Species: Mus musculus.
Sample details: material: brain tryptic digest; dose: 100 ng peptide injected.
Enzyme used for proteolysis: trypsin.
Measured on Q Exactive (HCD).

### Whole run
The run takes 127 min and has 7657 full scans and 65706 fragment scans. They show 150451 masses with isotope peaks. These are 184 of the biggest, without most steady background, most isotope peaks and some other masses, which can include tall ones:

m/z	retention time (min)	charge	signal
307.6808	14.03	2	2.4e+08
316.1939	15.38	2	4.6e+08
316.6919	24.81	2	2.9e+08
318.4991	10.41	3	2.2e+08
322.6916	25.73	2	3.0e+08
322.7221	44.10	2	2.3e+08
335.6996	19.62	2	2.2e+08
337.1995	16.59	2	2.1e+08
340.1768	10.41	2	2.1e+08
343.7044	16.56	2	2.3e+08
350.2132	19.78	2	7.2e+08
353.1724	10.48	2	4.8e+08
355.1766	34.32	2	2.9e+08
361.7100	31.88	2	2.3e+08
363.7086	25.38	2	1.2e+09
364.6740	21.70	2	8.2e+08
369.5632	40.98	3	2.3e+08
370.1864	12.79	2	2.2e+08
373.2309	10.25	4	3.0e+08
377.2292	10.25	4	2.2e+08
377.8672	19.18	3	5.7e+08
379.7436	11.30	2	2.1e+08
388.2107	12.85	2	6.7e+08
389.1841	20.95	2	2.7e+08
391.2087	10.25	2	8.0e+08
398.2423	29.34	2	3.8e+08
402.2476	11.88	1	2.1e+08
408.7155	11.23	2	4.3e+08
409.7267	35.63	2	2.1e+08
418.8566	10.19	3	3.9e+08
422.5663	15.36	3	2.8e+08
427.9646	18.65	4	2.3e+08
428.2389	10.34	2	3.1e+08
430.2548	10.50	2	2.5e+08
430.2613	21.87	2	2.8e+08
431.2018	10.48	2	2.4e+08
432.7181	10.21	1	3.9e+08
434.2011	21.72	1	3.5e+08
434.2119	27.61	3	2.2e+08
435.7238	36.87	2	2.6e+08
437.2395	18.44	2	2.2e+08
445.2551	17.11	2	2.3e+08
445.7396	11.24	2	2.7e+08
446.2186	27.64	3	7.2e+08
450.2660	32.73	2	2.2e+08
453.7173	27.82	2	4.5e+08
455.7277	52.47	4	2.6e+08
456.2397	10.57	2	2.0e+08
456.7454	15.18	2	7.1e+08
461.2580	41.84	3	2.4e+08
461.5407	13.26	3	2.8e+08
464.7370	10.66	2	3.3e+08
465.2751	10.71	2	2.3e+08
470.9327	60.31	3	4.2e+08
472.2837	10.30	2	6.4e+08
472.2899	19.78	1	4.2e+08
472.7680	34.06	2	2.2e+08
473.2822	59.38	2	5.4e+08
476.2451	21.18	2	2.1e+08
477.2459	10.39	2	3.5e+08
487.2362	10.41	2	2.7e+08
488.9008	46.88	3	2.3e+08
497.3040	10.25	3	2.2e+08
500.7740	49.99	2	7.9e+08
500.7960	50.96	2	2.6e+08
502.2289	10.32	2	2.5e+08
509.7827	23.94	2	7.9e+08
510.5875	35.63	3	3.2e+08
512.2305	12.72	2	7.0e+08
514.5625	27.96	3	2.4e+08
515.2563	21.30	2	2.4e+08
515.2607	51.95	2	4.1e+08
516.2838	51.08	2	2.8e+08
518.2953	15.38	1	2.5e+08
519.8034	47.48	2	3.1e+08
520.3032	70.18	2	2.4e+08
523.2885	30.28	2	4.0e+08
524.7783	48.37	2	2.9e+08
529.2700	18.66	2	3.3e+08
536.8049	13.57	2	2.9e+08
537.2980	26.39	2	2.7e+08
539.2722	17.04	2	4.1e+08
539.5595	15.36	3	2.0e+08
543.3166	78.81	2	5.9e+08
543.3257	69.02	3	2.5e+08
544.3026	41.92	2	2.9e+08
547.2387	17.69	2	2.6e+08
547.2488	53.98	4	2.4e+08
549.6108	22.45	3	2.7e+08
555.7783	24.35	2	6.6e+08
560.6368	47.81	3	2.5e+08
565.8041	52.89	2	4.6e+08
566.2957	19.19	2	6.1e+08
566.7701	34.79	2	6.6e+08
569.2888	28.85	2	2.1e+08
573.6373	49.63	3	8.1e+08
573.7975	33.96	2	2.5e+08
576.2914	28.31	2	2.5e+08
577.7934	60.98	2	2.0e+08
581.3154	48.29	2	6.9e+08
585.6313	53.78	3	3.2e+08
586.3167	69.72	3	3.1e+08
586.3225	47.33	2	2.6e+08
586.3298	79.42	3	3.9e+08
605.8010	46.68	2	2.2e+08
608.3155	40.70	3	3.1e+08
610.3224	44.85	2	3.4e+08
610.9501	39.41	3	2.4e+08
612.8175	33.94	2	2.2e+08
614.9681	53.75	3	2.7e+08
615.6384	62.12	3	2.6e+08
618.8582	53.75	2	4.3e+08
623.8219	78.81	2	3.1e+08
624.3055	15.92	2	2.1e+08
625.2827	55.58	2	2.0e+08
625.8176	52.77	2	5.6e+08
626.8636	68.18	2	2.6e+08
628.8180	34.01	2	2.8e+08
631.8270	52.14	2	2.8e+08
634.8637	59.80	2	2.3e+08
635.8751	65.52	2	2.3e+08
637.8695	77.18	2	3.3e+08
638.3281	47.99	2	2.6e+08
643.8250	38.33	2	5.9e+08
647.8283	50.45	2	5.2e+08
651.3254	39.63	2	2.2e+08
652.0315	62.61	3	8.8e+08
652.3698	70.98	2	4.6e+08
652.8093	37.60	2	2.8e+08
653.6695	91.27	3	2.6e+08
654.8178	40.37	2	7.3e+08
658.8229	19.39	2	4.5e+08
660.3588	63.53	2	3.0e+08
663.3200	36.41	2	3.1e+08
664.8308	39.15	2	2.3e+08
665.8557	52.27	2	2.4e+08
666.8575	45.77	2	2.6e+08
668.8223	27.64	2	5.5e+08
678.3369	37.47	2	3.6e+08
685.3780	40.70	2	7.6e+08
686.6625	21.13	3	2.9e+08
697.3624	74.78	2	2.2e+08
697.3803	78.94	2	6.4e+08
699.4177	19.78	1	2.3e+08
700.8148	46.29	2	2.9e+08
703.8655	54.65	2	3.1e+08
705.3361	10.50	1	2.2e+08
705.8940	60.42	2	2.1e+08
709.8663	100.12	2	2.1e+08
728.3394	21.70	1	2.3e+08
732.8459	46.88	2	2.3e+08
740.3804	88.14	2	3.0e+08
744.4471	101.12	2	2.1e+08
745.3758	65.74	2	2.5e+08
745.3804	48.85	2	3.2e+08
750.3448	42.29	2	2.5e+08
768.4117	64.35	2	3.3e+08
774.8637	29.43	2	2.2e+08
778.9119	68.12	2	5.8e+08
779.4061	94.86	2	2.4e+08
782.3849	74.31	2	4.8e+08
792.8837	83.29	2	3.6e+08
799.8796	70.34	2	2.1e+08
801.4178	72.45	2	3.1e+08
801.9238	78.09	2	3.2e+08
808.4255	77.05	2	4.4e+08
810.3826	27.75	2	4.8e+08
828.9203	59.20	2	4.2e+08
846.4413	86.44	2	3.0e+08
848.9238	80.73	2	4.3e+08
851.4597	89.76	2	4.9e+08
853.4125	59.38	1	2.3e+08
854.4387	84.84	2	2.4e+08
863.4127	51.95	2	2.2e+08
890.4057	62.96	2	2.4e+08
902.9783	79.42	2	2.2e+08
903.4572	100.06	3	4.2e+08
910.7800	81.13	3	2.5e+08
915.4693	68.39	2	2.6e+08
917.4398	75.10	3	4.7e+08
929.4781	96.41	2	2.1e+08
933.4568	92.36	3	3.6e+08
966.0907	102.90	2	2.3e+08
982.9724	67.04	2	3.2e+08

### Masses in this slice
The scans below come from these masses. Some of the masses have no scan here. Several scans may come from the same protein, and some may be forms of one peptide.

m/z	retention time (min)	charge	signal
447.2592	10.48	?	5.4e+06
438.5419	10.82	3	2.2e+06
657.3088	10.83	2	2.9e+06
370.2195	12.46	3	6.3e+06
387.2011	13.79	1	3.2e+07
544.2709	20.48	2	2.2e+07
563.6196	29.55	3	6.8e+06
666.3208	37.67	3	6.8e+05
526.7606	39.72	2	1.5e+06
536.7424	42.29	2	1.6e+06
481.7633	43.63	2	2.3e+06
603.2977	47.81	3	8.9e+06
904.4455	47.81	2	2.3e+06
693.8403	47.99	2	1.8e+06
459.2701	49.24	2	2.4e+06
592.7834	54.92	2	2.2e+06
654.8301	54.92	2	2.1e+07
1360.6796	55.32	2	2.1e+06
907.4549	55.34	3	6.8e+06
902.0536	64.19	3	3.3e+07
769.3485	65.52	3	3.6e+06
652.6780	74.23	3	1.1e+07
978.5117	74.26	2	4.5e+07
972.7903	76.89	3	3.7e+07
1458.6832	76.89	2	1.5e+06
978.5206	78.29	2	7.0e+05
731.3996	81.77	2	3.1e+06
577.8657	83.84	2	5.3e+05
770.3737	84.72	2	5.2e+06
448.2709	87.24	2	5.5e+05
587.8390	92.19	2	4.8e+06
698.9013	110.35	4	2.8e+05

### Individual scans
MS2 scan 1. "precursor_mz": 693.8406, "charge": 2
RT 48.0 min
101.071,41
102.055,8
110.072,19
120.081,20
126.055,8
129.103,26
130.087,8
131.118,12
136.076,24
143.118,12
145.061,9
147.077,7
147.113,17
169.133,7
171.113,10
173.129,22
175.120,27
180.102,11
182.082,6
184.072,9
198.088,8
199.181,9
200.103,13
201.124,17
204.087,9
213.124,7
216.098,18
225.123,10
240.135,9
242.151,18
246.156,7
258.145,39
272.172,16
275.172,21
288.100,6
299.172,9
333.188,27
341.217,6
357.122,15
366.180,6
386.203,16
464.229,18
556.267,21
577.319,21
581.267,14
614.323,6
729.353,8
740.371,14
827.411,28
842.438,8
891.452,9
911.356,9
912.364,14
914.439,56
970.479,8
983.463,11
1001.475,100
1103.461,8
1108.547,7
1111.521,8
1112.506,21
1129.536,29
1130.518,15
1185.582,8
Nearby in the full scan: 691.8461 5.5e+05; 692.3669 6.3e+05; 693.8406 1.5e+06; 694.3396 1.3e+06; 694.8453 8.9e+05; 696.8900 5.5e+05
Peptide matches:
1. SGLQSSSYLMSAR | 99%
Annotation:
mz,ion
175.120,y_1
246.156,y_2
333.188,y_3
464.229,y_4
577.319,y_5
740.371,y_6
827.411,y_7
914.439,y_8
1001.475,y_9
1129.536,y_10
145.061,b_2
258.145,b_3
386.203,b_4
983.463,y_9-18
1111.521,y_10-18
1112.506,y_10-17
556.267,y_10-18^2
240.135,b_3-18
143.118,internal GL-28
171.113,internal GL
198.088,internal QS-18
216.098,internal QS
242.151,internal LQ
299.172,internal GLQ
101.071,imm. Q
136.076,imm. Y

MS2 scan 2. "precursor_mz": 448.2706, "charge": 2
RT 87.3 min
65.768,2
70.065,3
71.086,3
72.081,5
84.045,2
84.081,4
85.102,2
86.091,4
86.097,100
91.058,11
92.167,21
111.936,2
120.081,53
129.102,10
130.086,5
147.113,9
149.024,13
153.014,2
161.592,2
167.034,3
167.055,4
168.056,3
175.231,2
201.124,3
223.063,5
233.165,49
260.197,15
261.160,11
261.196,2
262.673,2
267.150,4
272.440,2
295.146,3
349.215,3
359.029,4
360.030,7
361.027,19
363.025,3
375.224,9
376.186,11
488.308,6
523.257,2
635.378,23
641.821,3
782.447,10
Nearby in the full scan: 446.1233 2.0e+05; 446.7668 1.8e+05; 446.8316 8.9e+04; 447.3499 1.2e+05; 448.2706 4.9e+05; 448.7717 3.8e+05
Peptide matches:
1. LFFLDLK | 99%
Annotation:
mz,ion
147.113,y_1
260.197,y_2
375.224,y_3
488.308,y_4
635.378,y_5
782.447,y_6
261.160,b_2
129.102,y_1-18
130.086,y_1-17
233.165,a_2
267.150,internal FF-28
295.146,internal FF
376.186,internal FLD
523.257,internal FFLD
84.081,imm. K-17
86.097,imm. L/I
120.081,imm. F

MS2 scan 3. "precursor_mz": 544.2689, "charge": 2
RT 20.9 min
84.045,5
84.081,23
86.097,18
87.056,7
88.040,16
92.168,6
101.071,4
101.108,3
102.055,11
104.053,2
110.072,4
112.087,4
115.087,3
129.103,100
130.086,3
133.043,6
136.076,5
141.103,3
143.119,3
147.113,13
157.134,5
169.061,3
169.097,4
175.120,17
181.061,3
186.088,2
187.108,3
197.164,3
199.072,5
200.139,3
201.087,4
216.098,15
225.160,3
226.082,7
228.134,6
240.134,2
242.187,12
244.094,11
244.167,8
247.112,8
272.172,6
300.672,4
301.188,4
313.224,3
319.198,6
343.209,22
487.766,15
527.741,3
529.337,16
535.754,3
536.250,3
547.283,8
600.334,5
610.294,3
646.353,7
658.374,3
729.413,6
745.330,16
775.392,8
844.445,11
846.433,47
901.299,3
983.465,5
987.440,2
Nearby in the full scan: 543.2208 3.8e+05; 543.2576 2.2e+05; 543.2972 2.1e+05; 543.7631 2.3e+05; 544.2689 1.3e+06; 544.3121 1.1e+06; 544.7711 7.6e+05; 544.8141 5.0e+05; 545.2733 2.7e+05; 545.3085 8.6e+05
Peptide matches:
1. NEDAEPITAK | 99%
Annotation:
mz,ion
147.113,y_1
319.198,y_3
529.337,y_5
658.374,y_6
729.413,y_7
844.445,y_8
244.094,b_2
129.103,y_1-18
130.086,y_1-17
200.139,y_2-18
301.188,y_3-18
226.082,b_2-18
87.056,a_1
216.098,a_2
535.754,p-17^2
84.045,imm. E-18
84.081,imm. K-17
86.097,imm. L/I
88.040,imm. D
101.108,imm. K
102.055,imm. E

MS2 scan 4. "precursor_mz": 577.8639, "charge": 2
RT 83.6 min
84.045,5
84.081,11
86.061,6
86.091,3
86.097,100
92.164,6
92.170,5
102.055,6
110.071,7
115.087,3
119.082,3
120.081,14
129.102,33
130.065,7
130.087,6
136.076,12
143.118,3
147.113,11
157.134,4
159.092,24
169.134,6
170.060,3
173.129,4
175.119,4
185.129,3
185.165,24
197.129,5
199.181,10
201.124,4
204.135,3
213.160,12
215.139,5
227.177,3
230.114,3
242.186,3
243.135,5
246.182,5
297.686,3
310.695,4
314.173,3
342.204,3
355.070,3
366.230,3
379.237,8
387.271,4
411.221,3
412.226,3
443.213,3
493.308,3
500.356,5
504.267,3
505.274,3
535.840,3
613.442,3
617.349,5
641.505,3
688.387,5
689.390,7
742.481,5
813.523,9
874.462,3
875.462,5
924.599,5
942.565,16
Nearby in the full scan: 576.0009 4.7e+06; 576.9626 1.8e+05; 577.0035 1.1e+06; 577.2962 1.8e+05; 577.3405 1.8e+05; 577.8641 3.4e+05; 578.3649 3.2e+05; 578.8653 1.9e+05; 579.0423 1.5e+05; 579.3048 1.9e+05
Peptide matches:
1. VLEAELLVLR | 99%
Annotation:
mz,ion
175.119,y_1
387.271,y_3
500.356,y_4
613.442,y_5
742.481,y_6
813.523,y_7
942.565,y_8
213.160,b_2
342.204,b_3
185.165,a_2
314.173,internal LEA
443.213,internal LEAE
84.045,imm. E-18
86.097,imm. L/I
102.055,imm. E

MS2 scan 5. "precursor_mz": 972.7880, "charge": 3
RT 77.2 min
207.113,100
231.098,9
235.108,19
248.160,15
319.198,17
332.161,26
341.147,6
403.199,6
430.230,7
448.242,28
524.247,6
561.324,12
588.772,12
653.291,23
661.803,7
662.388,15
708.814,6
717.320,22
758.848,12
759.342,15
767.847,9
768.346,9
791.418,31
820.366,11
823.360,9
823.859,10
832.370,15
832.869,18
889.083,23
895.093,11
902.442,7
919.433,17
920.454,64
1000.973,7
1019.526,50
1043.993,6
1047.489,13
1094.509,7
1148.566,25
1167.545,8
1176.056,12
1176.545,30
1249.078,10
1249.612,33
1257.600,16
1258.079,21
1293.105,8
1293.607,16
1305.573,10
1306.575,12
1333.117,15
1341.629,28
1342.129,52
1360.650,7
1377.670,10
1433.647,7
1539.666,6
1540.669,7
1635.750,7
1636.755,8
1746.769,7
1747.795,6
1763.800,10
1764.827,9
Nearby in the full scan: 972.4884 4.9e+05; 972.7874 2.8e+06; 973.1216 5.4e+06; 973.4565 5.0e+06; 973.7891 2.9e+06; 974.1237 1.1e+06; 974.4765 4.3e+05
Peptide matches:
1. SFPAYYTSHVQEEQTEVEETIEATK | 99%
Annotation:
mz,ion
248.160,y_2
319.198,y_3
448.242,y_4
561.324,y_5
791.418,y_7
920.454,y_8
1019.526,y_9
1148.566,y_10
1249.612,y_11
1377.670,y_12
1635.750,y_14
1763.800,y_15
1043.993,y_18^2
1094.509,y_19^2
1176.056,y_20^2
1257.600,y_21^2
1293.105,y_22^2
1341.629,y_23^2
235.108,b_2
332.161,b_3
403.199,b_4
1539.666,b_13
430.230,y_4-18
902.442,y_8-18
1360.650,y_12-17
1746.769,y_15-17
1167.545,y_20-17^2
1249.078,y_21-17^2
1333.117,y_23-17^2
207.113,a_2
231.098,internal TE
1293.607,y_22^2 M+1
1342.129,y_23^2 M+1
1540.669,b_13 M+1
1636.755,y_14 M+1

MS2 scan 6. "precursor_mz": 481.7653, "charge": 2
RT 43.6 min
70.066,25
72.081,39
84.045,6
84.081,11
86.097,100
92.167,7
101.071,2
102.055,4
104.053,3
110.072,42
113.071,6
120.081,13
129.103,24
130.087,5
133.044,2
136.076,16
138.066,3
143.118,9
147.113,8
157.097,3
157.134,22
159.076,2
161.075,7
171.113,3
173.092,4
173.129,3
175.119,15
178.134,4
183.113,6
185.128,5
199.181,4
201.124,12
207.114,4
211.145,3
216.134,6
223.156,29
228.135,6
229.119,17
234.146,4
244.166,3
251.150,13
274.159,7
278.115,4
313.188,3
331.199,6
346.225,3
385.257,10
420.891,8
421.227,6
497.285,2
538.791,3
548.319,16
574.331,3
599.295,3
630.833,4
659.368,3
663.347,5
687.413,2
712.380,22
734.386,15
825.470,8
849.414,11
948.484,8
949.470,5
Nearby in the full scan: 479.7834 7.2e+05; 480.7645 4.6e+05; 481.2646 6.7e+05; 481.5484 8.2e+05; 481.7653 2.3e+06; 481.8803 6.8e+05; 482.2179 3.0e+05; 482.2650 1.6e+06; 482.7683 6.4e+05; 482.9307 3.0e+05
Peptide matches:
1. HILNFYR | 90%
Annotation:
mz,ion
175.119,y_1
599.295,y_4
712.380,y_5
825.470,y_6
251.150,b_2
346.225,b_3-18
223.156,a_2
228.135,internal LN
86.097,imm. L/I
110.072,imm. H
120.081,imm. F
136.076,imm. Y
Probable second peptide in the scan: LDADYPLR/2 at m/z 481.75, with b_2 229.119, y_3 385.257, y_4 548.319, y_5 663.347, y_6 734.386, y_7 849.414

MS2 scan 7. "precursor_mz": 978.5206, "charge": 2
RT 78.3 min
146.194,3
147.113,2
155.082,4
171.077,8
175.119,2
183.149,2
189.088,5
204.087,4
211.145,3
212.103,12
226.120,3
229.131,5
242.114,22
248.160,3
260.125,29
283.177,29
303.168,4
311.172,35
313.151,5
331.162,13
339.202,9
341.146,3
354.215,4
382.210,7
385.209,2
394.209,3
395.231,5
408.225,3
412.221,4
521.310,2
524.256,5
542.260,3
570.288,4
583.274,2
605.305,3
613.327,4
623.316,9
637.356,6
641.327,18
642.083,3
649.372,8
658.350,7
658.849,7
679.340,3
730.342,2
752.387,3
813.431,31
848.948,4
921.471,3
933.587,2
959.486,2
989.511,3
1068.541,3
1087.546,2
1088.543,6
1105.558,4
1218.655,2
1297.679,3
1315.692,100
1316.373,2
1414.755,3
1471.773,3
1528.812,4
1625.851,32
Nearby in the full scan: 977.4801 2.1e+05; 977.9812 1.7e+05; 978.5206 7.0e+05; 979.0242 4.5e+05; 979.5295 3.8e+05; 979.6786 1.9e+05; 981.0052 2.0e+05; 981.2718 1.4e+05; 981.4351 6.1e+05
Peptide matches:
1. TSAAPGGVPLQPQDLEFTK | 99%
Annotation:
mz,ion
147.113,y_1
248.160,y_2
395.231,y_3
637.356,y_5
752.387,y_6
1105.558,y_9
1218.655,y_10
1315.692,y_11
658.350,y_11^2
1414.755,y_12
1471.773,y_13
1528.812,y_14
1625.851,y_15
813.431,y_15^2
848.948,y_16^2
189.088,b_2
260.125,b_3
331.162,b_4
542.260,b_7
641.327,b_8
959.486,y_8-18
1087.546,y_9-18
1088.543,y_9-17
1297.679,y_11-18
171.077,b_2-18
242.114,b_3-18
313.151,b_4-18
623.316,b_8-18
303.168,a_4
155.082,internal PG
183.149,internal PL-28
211.145,internal PL
212.103,internal PGG
226.120,internal QP
311.172,internal PGGV
339.202,internal PLQ
341.146,internal PQD
408.225,internal PGGVP
521.310,internal PGGVPL
583.274,internal PQDLE
679.340,internal PLQPQD
730.342,internal PQDLEF
658.849,y_11^2 M+1

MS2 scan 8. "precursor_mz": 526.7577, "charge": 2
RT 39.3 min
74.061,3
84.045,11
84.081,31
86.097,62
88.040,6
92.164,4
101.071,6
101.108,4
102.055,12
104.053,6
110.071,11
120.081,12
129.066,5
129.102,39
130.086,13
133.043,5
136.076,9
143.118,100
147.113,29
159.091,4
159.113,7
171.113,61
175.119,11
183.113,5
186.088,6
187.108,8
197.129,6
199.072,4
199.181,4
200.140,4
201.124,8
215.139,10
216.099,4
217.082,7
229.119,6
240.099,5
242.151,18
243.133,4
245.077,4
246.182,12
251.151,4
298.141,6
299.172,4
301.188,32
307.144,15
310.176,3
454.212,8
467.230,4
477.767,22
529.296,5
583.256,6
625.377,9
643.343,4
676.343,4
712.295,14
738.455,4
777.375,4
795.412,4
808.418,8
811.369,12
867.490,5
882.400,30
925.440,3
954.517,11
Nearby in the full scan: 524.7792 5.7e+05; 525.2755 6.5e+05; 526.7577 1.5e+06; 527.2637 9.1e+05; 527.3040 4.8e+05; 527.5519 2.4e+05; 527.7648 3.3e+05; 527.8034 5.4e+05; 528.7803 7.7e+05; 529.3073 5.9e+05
Peptide matches:
1. AVAVEEFC(+57.02)K | 99%
Annotation:
mz,ion
147.113,y_1
307.144,y_2
454.212,y_3
583.256,y_4
712.295,y_5
811.369,y_6
882.400,y_7
171.113,b_2
242.151,b_3
129.102,y_1-18
130.086,y_1-17
143.118,a_2
201.124,internal VE-28
229.119,internal VE
84.045,imm. E-18
84.081,imm. K-17
101.108,imm. K
102.055,imm. E
120.081,imm. F
133.043,imm. C(cam)

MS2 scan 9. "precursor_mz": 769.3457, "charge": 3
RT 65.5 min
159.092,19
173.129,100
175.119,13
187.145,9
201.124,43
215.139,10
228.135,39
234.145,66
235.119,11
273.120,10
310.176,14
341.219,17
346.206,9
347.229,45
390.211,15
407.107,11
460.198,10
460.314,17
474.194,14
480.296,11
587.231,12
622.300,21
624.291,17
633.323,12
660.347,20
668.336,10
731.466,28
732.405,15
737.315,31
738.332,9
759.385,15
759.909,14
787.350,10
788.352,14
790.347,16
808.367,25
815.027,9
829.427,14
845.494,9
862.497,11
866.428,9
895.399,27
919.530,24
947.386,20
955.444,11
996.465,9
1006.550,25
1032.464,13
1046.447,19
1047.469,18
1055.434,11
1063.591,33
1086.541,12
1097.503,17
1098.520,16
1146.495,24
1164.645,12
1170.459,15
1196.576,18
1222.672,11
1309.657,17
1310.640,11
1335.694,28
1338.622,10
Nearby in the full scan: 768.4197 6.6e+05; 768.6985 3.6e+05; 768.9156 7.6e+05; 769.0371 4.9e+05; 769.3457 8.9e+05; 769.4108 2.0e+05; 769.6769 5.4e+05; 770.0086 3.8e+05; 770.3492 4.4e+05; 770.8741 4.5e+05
Peptide matches:
1. IGDPHLVIC(+57.02)MDC(+57.02)SADTMTNR | 99%
Annotation:
mz,ion
175.119,y_1
390.211,y_3
622.300,y_5
737.315,y_6
808.367,y_7
895.399,y_8
1055.434,y_9
1170.459,y_10
732.405,b_7
845.494,b_8
790.347,y_7-18

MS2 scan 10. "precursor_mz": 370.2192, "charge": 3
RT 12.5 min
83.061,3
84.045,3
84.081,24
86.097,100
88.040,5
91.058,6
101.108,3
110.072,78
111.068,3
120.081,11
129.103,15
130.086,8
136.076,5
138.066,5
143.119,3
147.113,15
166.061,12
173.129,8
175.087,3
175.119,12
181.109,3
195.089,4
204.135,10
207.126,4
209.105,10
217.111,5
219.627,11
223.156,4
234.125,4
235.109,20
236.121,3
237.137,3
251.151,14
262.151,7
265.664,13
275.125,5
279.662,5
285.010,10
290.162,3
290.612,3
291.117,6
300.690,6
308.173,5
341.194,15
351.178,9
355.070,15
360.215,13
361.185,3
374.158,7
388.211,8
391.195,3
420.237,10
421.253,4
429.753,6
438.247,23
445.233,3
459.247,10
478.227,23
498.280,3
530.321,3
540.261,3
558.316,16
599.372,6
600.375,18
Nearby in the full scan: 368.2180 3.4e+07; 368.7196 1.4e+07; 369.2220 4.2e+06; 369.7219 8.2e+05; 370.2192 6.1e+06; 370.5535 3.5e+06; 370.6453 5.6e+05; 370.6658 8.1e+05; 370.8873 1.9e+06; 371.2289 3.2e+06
Peptide matches:
1. LHHAVIPHGK | 99%
Annotation:
mz,ion
147.113,y_1
204.135,y_2
341.194,y_3
438.247,y_4
219.627,y_4^2
429.753,y_8^2
498.280,y_9^2
251.151,b_2
388.211,b_3
459.247,b_4
558.316,b_5
279.662,b_5^2
129.103,y_1-18
130.086,y_1-17
420.237,y_4-18
223.156,a_2
360.215,a_3
530.321,a_5
181.109,internal HA-28
195.089,internal HG
209.105,internal HA
275.125,internal HH
308.173,internal HAV
445.233,internal HHAV
84.081,imm. K-17
86.097,imm. L/I
101.108,imm. K
110.072,imm. H

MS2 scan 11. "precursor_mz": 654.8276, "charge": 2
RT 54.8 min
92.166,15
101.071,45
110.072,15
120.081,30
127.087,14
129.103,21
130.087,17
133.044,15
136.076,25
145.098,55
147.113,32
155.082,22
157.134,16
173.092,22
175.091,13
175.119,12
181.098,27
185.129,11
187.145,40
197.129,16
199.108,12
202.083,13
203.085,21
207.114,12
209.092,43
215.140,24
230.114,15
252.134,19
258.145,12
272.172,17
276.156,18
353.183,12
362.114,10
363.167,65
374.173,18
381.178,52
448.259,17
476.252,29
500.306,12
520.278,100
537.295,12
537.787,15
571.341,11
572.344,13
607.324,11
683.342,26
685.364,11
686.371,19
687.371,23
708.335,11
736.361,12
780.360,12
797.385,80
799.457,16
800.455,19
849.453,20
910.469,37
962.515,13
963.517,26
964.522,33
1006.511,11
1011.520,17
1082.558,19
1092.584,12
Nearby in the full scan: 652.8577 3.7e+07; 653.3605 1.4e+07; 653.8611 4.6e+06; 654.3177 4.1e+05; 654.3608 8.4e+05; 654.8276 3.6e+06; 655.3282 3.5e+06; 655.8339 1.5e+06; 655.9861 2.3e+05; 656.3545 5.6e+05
Peptide matches:
1. EPATINYPFEK | 99%
Annotation:
mz,ion
147.113,y_1
276.156,y_2
520.278,y_4
683.342,y_5
797.385,y_6
910.469,y_7
1011.520,y_8
1082.558,y_9
129.103,y_1-18
130.087,y_1-17
258.145,y_2-18
780.360,y_6-17
209.092,b_2-18
381.178,b_4-18
199.108,a_2
374.173,internal PFE
120.081,imm. F
136.076,imm. Y
Probable second peptide in the scan: SNC(+57.02)VLEAFGNAK/2 at m/z 655.31, with b_2 202.083, b_3 362.114, y_6 607.324, y_7 736.361, y_8 849.453

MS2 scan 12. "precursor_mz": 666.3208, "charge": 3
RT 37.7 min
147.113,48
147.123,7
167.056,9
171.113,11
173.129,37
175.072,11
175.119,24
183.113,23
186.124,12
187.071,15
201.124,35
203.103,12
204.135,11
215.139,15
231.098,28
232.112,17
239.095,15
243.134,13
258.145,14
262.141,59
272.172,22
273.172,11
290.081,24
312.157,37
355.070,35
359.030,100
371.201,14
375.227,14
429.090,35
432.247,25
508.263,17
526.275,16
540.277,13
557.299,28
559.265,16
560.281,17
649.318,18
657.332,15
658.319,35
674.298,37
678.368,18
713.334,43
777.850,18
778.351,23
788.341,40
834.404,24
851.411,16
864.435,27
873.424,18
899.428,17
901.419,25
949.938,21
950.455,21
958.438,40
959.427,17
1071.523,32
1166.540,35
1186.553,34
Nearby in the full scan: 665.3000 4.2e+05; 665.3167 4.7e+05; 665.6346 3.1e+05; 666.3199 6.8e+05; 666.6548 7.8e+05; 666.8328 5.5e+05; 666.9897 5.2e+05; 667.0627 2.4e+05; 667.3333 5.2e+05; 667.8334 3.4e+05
Peptide matches:
1. VTELEC(+57.02)VSSQAN(+0.98)AVHSHK | 95%
Annotation:
mz,ion
147.113,y_1
371.201,y_3
508.263,y_4
678.368,y_6
864.435,y_8
1166.540,y_11
713.334,y_13^2
777.850,y_14^2
834.404,y_15^2
201.124,b_2
183.113,b_2-18
312.157,b_3-18
1186.553,b_11-18
173.129,a_2
778.351,y_14^2 M+1

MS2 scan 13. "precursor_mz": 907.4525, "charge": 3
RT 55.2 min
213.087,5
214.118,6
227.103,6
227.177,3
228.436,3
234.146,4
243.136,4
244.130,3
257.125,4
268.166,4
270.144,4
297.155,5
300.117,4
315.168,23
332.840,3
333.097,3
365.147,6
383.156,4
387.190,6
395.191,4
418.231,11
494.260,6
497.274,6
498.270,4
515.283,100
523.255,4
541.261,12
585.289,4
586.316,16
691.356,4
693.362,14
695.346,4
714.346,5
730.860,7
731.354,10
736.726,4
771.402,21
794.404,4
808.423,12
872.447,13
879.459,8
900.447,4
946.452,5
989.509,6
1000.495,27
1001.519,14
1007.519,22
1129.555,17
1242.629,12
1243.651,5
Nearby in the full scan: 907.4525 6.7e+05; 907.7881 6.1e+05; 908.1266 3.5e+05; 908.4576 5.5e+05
Peptide matches:
1. AAATPEPAVAQPDSTALEGATGQAPPSSK | 99%
Annotation:
mz,ion
234.146,y_2
418.231,y_4
515.283,y_5
586.316,y_6
771.402,y_8
872.447,y_9
1129.555,y_12
1242.629,y_13
214.118,b_3
315.168,b_4
541.261,b_6
808.423,b_9
879.459,b_10
1007.519,b_11
497.274,y_5-18
297.155,b_4-18
523.255,b_6-18
989.509,b_11-18
213.087,internal PD
227.103,internal PE
243.136,internal LE
244.130,internal AAT
257.125,internal GQA
268.166,internal PAV
270.144,internal ATP
300.117,internal PDS
395.191,internal PEPA
494.260,internal PEPAV
585.289,internal PDSTAL

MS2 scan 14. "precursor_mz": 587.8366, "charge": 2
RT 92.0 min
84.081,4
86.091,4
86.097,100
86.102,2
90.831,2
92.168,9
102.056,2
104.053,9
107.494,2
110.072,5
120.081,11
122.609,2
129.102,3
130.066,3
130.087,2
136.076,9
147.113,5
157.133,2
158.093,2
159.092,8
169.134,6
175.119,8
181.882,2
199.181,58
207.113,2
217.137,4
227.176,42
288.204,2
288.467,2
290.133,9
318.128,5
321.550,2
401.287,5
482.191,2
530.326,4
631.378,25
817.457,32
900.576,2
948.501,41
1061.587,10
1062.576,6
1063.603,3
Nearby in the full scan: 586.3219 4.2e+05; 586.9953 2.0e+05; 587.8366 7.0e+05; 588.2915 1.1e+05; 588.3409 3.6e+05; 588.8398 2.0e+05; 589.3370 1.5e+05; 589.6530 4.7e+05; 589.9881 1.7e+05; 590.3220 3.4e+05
Peptide matches:
1. ILMWTELIR | 99%
Annotation:
mz,ion
175.119,y_1
288.204,y_2
401.287,y_3
530.326,y_4
631.378,y_5
817.457,y_6
948.501,y_7
1061.587,y_8
227.176,b_2
158.093,y_1-17
199.181,a_2
290.133,internal MW-28
318.128,internal MW
86.097,imm. L/I
102.056,imm. E
104.053,imm. M
159.092,imm. W

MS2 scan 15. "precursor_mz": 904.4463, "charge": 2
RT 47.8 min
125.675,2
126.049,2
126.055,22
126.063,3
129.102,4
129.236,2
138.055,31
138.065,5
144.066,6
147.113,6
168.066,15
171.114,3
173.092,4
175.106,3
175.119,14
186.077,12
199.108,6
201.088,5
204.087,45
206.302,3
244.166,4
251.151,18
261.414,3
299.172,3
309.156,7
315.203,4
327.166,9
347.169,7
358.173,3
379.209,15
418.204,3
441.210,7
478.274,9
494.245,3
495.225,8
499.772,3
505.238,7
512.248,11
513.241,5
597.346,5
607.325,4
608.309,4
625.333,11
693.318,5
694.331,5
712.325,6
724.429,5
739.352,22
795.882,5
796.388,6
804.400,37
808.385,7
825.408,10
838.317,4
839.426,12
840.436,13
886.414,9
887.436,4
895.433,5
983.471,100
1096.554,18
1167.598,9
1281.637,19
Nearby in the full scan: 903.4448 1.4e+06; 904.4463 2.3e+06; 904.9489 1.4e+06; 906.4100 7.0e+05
Peptide matches:
1. AEPTQNALPFPHSAGDR | 99%
Annotation:
mz,ion
175.119,y_1
347.169,y_3
418.204,y_4
505.238,y_5
739.352,y_7
886.414,y_8
983.471,y_9
1096.554,y_10
1167.598,y_11
1281.637,y_12
804.400,y_15^2
201.088,b_2
712.325,b_7
825.408,b_8
795.882,y_15-17^2
808.385,b_8-17
173.092,a_2
895.433,p-18^2
171.114,internal PT-28
199.108,internal PT
299.172,internal NAL
309.156,internal PTQ-18
327.166,internal PTQ
441.210,internal PTQN
512.248,internal PTQNA
625.333,internal PTQNAL
796.388,y_15-17^2 M+1

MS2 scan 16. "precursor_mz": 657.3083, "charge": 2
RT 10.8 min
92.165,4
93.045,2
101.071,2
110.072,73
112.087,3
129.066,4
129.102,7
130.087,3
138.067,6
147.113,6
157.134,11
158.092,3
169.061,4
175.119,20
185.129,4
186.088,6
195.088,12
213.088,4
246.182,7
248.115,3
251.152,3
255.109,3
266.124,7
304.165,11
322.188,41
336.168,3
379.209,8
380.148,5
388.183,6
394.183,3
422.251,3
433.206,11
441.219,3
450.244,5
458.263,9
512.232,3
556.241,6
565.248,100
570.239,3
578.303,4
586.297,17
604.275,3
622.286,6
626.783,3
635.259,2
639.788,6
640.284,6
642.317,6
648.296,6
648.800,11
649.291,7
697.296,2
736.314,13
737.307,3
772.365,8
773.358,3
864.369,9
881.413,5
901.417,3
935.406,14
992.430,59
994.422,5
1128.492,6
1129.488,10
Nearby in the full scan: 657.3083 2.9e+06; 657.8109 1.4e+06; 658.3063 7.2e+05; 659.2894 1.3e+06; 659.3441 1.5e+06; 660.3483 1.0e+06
Peptide matches:
1. ALHGAQTSDEER | 99%
Annotation:
mz,ion
175.119,y_1
304.165,y_2
433.206,y_3
635.259,y_5
736.314,y_6
864.369,y_7
935.406,y_8
992.430,y_9
1129.488,y_10
565.248,y_10^2
185.129,b_2
322.188,b_3
379.209,b_4
450.244,b_5
578.303,b_6
881.413,b_9
158.092,y_1-17
556.241,y_10-18^2
157.134,a_2
422.251,a_5
648.800,p-17^2
129.066,internal GA
195.088,internal HG
251.152,internal LH
266.124,internal HGA
388.183,internal AQTS
394.183,internal HGAQ
101.071,imm. Q
110.072,imm. H
112.087,imm. R-17

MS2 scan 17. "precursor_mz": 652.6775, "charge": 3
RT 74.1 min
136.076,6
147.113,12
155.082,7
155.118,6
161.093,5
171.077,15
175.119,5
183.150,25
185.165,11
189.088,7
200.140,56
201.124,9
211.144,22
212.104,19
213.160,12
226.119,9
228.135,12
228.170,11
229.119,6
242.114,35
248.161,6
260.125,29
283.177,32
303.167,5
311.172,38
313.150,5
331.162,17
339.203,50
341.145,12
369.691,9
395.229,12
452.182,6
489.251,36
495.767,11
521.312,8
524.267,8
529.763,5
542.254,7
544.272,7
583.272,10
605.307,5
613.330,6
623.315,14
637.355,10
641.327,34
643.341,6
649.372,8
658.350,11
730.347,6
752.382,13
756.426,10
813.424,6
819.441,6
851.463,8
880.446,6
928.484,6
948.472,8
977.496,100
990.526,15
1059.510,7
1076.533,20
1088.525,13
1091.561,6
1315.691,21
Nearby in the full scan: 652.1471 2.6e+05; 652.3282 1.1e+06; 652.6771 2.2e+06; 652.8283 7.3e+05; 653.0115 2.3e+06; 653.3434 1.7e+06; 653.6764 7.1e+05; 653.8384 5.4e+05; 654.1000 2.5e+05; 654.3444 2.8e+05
The same neutral mass as scan 7, at another charge, but 4 min earlier. Shared peaks include that scan's y_1, y_2, y_3, y_5, y_6, y_11, y_11^2 and y_15^2.
Peptide matches:
1. TSAAPGGVPLQPQDLEFTK | 99%
Annotation:
mz,ion
147.113,y_1
248.161,y_2
395.229,y_3
524.267,y_4
637.355,y_5
752.382,y_6
880.446,y_7
977.496,y_8
489.251,y_8^2
1315.691,y_11
658.350,y_11^2
813.424,y_15^2
189.088,b_2
260.125,b_3
331.162,b_4
542.254,b_7
641.327,b_8
851.463,b_10
1088.525,y_9-17
544.272,y_9-18^2
171.077,b_2-18
242.114,b_3-18
313.150,b_4-18
623.315,b_8-18
161.093,a_2
303.167,a_4
613.330,a_8
155.082,internal PG
183.150,internal PL-28
201.124,internal DL-28
211.144,internal PL
212.104,internal PGG
226.119,internal QP
229.119,internal DL
311.172,internal PGGV
339.203,internal PLQ
341.145,internal PQD
521.312,internal PGGVPL
583.272,internal PQDLE
730.347,internal PQDLEF

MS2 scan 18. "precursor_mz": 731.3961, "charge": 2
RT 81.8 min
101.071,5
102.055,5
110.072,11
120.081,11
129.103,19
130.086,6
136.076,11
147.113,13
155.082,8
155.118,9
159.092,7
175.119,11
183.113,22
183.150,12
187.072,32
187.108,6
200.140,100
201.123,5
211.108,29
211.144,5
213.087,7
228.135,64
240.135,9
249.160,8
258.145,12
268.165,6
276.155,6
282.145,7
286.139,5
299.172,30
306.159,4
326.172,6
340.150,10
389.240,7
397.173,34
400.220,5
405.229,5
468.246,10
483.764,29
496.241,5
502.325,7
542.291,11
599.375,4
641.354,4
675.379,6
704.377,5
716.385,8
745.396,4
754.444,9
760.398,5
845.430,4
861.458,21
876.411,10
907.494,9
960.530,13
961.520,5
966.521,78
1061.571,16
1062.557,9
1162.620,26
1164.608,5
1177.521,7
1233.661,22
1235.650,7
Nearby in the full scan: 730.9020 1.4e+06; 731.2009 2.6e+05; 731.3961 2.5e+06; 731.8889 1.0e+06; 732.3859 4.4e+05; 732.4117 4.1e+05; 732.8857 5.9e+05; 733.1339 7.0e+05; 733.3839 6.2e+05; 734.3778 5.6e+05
Peptide matches:
1. (-17.03)-QVEGVPDLVHVMR | 90%
Annotation:
mz,ion
175.119,y_1
306.159,y_2
405.229,y_3
542.291,y_4
641.354,y_5
754.444,y_6
966.521,y_8
483.764,y_8^2
211.108,b_2
340.150,b_3
397.173,b_4
496.241,b_5
183.113,a_2
468.246,a_5
286.139,internal VEG
326.172,internal PDL
101.071,imm. Q
102.055,imm. E
110.072,imm. H
Probable second peptide in the scan: NLATTVTEEILEK/2 at m/z 730.90, with y_1 147.113, b_2 228.135, y_2 276.155, b_3 299.172, y_3 389.240, b_4 400.220, y_4 502.325, y_7 861.458, y_8 960.530, y_9 1061.571, y_10 1162.620, y_11 1233.661

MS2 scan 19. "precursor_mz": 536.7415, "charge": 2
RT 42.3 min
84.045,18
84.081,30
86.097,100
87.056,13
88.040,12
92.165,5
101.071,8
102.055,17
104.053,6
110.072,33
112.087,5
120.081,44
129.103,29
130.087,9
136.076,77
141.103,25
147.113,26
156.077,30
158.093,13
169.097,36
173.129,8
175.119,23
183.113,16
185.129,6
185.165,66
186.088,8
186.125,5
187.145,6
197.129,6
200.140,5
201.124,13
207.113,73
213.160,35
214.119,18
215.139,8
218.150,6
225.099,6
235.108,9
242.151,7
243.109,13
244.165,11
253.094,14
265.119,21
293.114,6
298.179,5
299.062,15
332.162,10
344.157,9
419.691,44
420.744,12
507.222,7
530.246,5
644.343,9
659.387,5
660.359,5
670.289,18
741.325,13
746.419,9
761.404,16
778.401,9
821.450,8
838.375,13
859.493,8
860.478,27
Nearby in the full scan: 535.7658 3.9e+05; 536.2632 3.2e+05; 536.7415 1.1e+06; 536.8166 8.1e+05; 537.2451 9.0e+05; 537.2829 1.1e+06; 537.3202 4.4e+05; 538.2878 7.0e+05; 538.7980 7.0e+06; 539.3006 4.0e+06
Against scan 5, the neutral mass is about 1843.87 Da lighter. Shared peaks include scan 5's b_2 and b_3. Shifted by that mass, divided by the ion's charge: scan 5's y_23^2 to 419.691 (y_7^2 here).
Peptide matches:
1. SFPAYYTSH | 99%
Annotation:
mz,ion
156.077,y_1
243.109,y_2
344.157,y_3
507.222,y_4
670.289,y_5
741.325,y_6
838.375,y_7
419.691,y_7^2
235.108,b_2
332.162,b_3
225.099,y_2-18
207.113,a_2
110.072,imm. H
120.081,imm. F
136.076,imm. Y

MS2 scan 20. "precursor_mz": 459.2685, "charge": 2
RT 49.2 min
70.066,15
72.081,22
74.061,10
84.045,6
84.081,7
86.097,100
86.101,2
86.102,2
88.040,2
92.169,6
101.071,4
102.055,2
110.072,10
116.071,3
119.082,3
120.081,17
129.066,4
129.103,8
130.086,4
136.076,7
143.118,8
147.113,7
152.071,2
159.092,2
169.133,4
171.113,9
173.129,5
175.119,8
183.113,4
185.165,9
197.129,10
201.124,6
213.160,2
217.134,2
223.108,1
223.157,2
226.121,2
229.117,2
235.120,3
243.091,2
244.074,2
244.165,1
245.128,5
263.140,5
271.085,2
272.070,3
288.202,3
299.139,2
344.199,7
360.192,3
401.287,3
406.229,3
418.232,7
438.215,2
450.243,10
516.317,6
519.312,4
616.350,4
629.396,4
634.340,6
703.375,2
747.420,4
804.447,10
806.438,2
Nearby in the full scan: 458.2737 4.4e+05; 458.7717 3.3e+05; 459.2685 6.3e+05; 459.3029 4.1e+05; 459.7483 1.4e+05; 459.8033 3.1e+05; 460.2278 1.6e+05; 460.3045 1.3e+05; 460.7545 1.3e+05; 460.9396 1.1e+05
Peptide matches:
1. LGLDISATK | 99%
Annotation:
mz,ion
147.113,y_1
406.229,y_4
519.312,y_5
634.340,y_6
747.420,y_7
804.447,y_8
171.113,b_2
129.103,y_1-18
130.086,y_1-17
143.118,a_2
74.061,imm. T
84.081,imm. K-17
86.097,imm. L/I
88.040,imm. D

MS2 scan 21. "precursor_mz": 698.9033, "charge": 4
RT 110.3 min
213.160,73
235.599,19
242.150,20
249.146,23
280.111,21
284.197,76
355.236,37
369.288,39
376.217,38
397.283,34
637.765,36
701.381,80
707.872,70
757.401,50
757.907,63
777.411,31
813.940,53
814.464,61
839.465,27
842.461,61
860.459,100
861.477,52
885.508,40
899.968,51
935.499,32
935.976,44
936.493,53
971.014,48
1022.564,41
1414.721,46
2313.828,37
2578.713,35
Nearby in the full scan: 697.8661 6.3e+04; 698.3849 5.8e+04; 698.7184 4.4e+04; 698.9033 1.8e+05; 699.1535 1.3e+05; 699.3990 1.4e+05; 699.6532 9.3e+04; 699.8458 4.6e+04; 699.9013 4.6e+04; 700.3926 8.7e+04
Peptide matches:
1. VIALIGIATAADGLVTQYHALPVETQK | 99%
Annotation:
mz,ion
376.217,y_3
701.381,y_6
814.464,y_7
885.508,y_8
1022.564,y_9
1414.721,y_12
707.872,y_12^2
757.401,y_13^2
813.940,y_14^2
842.461,y_15^2
899.968,y_16^2
935.499,y_17^2
971.014,y_18^2
213.160,b_2
284.197,b_3
397.283,b_4
369.288,a_4
242.150,internal GIA
355.236,internal ALIG
757.907,y_13^2 M+1

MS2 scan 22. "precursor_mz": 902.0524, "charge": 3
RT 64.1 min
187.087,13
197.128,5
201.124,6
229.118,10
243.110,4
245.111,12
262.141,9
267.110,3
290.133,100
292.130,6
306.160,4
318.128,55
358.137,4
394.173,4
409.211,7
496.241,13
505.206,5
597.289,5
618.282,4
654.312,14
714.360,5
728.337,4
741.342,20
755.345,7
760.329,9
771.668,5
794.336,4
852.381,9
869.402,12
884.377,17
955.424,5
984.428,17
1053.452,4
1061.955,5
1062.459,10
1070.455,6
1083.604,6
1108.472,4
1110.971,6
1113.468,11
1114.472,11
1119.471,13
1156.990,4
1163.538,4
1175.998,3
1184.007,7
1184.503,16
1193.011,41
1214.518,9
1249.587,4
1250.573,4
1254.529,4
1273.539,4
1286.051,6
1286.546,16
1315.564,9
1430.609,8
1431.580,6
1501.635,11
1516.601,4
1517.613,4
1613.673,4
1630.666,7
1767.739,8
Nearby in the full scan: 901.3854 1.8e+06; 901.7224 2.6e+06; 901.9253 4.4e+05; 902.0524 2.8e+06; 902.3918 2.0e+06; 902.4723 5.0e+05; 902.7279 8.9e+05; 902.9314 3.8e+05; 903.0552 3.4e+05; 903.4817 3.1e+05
Peptide matches:
1. VEYPVMYSTDPEN(+0.98)GHM(+15.99)FNC(+57.02)IQR | 45%
Annotation:
mz,ion
984.428,y_7
760.329,y_12^2
1108.472,y_18^2
1156.990,y_19^2
771.668,y_19^3
229.118,b_2
1501.635,y_12-18
201.124,a_2

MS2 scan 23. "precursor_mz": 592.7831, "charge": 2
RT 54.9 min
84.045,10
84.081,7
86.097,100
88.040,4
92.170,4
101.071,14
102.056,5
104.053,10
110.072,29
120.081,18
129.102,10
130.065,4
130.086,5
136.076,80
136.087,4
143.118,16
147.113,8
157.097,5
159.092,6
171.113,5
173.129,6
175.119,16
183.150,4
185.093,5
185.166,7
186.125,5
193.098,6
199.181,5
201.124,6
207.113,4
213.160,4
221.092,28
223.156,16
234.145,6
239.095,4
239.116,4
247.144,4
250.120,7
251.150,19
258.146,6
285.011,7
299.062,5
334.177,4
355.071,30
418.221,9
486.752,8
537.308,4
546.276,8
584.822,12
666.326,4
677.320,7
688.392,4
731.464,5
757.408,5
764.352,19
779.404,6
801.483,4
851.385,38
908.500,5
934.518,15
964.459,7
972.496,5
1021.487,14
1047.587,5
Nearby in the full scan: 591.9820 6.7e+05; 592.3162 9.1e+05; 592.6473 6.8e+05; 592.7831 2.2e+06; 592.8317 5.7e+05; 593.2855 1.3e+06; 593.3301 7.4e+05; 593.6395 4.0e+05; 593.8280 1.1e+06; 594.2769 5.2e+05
Peptide matches:
1. YGLSSMQGWR | 99%
Annotation:
mz,ion
175.119,y_1
418.221,y_3
546.276,y_4
677.320,y_5
764.352,y_6
851.385,y_7
1021.487,y_9
221.092,b_2
334.177,b_3
193.098,a_2
143.118,internal GL-28
171.113,internal GL
173.129,internal LS-28
201.124,internal LS
258.146,internal GLS
84.045,imm. Q-17
86.097,imm. L/I
101.071,imm. Q
104.053,imm. M
136.076,imm. Y
159.092,imm. W

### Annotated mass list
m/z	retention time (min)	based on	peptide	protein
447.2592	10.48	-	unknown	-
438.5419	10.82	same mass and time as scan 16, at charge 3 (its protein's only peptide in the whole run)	ALHGAQTSDEER	Slirp (rests on one peptide)
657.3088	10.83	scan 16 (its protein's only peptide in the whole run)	ALHGAQTSDEER	Slirp (rests on one peptide)
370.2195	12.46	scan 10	LHHAVIPHGK	Ndufa9
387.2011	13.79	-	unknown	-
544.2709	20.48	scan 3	NEDAEPITAK	Enah
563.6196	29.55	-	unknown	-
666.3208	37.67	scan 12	VTELEC(+57.02)VSSQAN(+0.98)AVHSHK	Homer1
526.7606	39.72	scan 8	AVAVEEFC(+57.02)K	Abhd10
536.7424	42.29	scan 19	SFPAYYTSH	Nefl
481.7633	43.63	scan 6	HILNFYR	Kcnd2
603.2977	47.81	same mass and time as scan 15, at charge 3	AEPTQNALPFPHSAGDR	Homer1
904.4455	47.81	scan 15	AEPTQNALPFPHSAGDR	Homer1
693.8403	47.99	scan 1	SGLQSSSYLMSAR	Nefl
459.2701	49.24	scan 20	LGLDISATK	Farsb
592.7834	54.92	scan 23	YGLSSMQGWR	Ppm1a (or a close relative)
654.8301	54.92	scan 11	EPATINYPFEK	Ndufs8
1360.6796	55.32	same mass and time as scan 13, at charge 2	AAATPEPAVAQPDSTALEGATGQAPPSSK	Camkv
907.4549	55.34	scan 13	AAATPEPAVAQPDSTALEGATGQAPPSSK	Camkv
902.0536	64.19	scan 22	VEYPVMYSTDPEN(+0.98)GHM(+15.99)FNC(+57.02)IQR (only a guess)	Mgst3, if the peptide is right
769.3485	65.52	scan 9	IGDPHLVIC(+57.02)MDC(+57.02)SADTMTNR	Ak5
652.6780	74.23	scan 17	TSAAPGGVPLQPQDLEFTK	Uqcrc2
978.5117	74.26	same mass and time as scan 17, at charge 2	TSAAPGGVPLQPQDLEFTK	Uqcrc2
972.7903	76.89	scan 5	SFPAYYTSHVQEEQTEVEETIEATK	Nefl
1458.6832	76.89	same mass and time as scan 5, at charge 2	SFPAYYTSHVQEEQTEVEETIEATK	Nefl
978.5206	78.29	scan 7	TSAAPGGVPLQPQDLEFTK	Uqcrc2
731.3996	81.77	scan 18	(-17.03)-QVEGVPDLVHVMR	Ppm1a
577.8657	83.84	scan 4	VLEAELLVLR	Nefl
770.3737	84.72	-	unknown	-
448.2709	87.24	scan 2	LFFLDLK	Slc27a1
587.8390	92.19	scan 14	ILMWTELIR	Ndufs8
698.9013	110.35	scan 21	VIALIGIATAADGLVTQYHALPVETQK	Abhd10

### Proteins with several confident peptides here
- Scans 1, 4, 5 and 19: 4 peptides of Neurofilament light polypeptide (Nefl, P08551). These scans cover residues 117-126 and 426-463 of its 543 residues.
- Scans 8 and 21: 2 peptides of Palmitoyl-protein thioesterase ABHD10, mitochondrial (Abhd10, Q6PE15). These scans cover residues 84-92 and 160-186 of its 297 residues.
- Scans 11 and 14: 2 peptides of NADH dehydrogenase [ubiquinone] iron-sulfur protein 8, mitochondrial (Ndufs8, Q8K3J1). These scans cover residues 60-68 and 80-90 of its 212 residues.
- Scans 12 and 15: 2 peptides of Homer protein homolog 1 (Homer1, Q9Z2Y3). These scans cover residues 164-180 and 241-258 of its 366 residues.
- Scans 18 and 23: 2 peptides of Protein phosphatase 1A (Ppm1a, P49443). These scans cover residues 24-33 and 323-335 of its 382 residues. 1 of the peptides could also come from a close relative.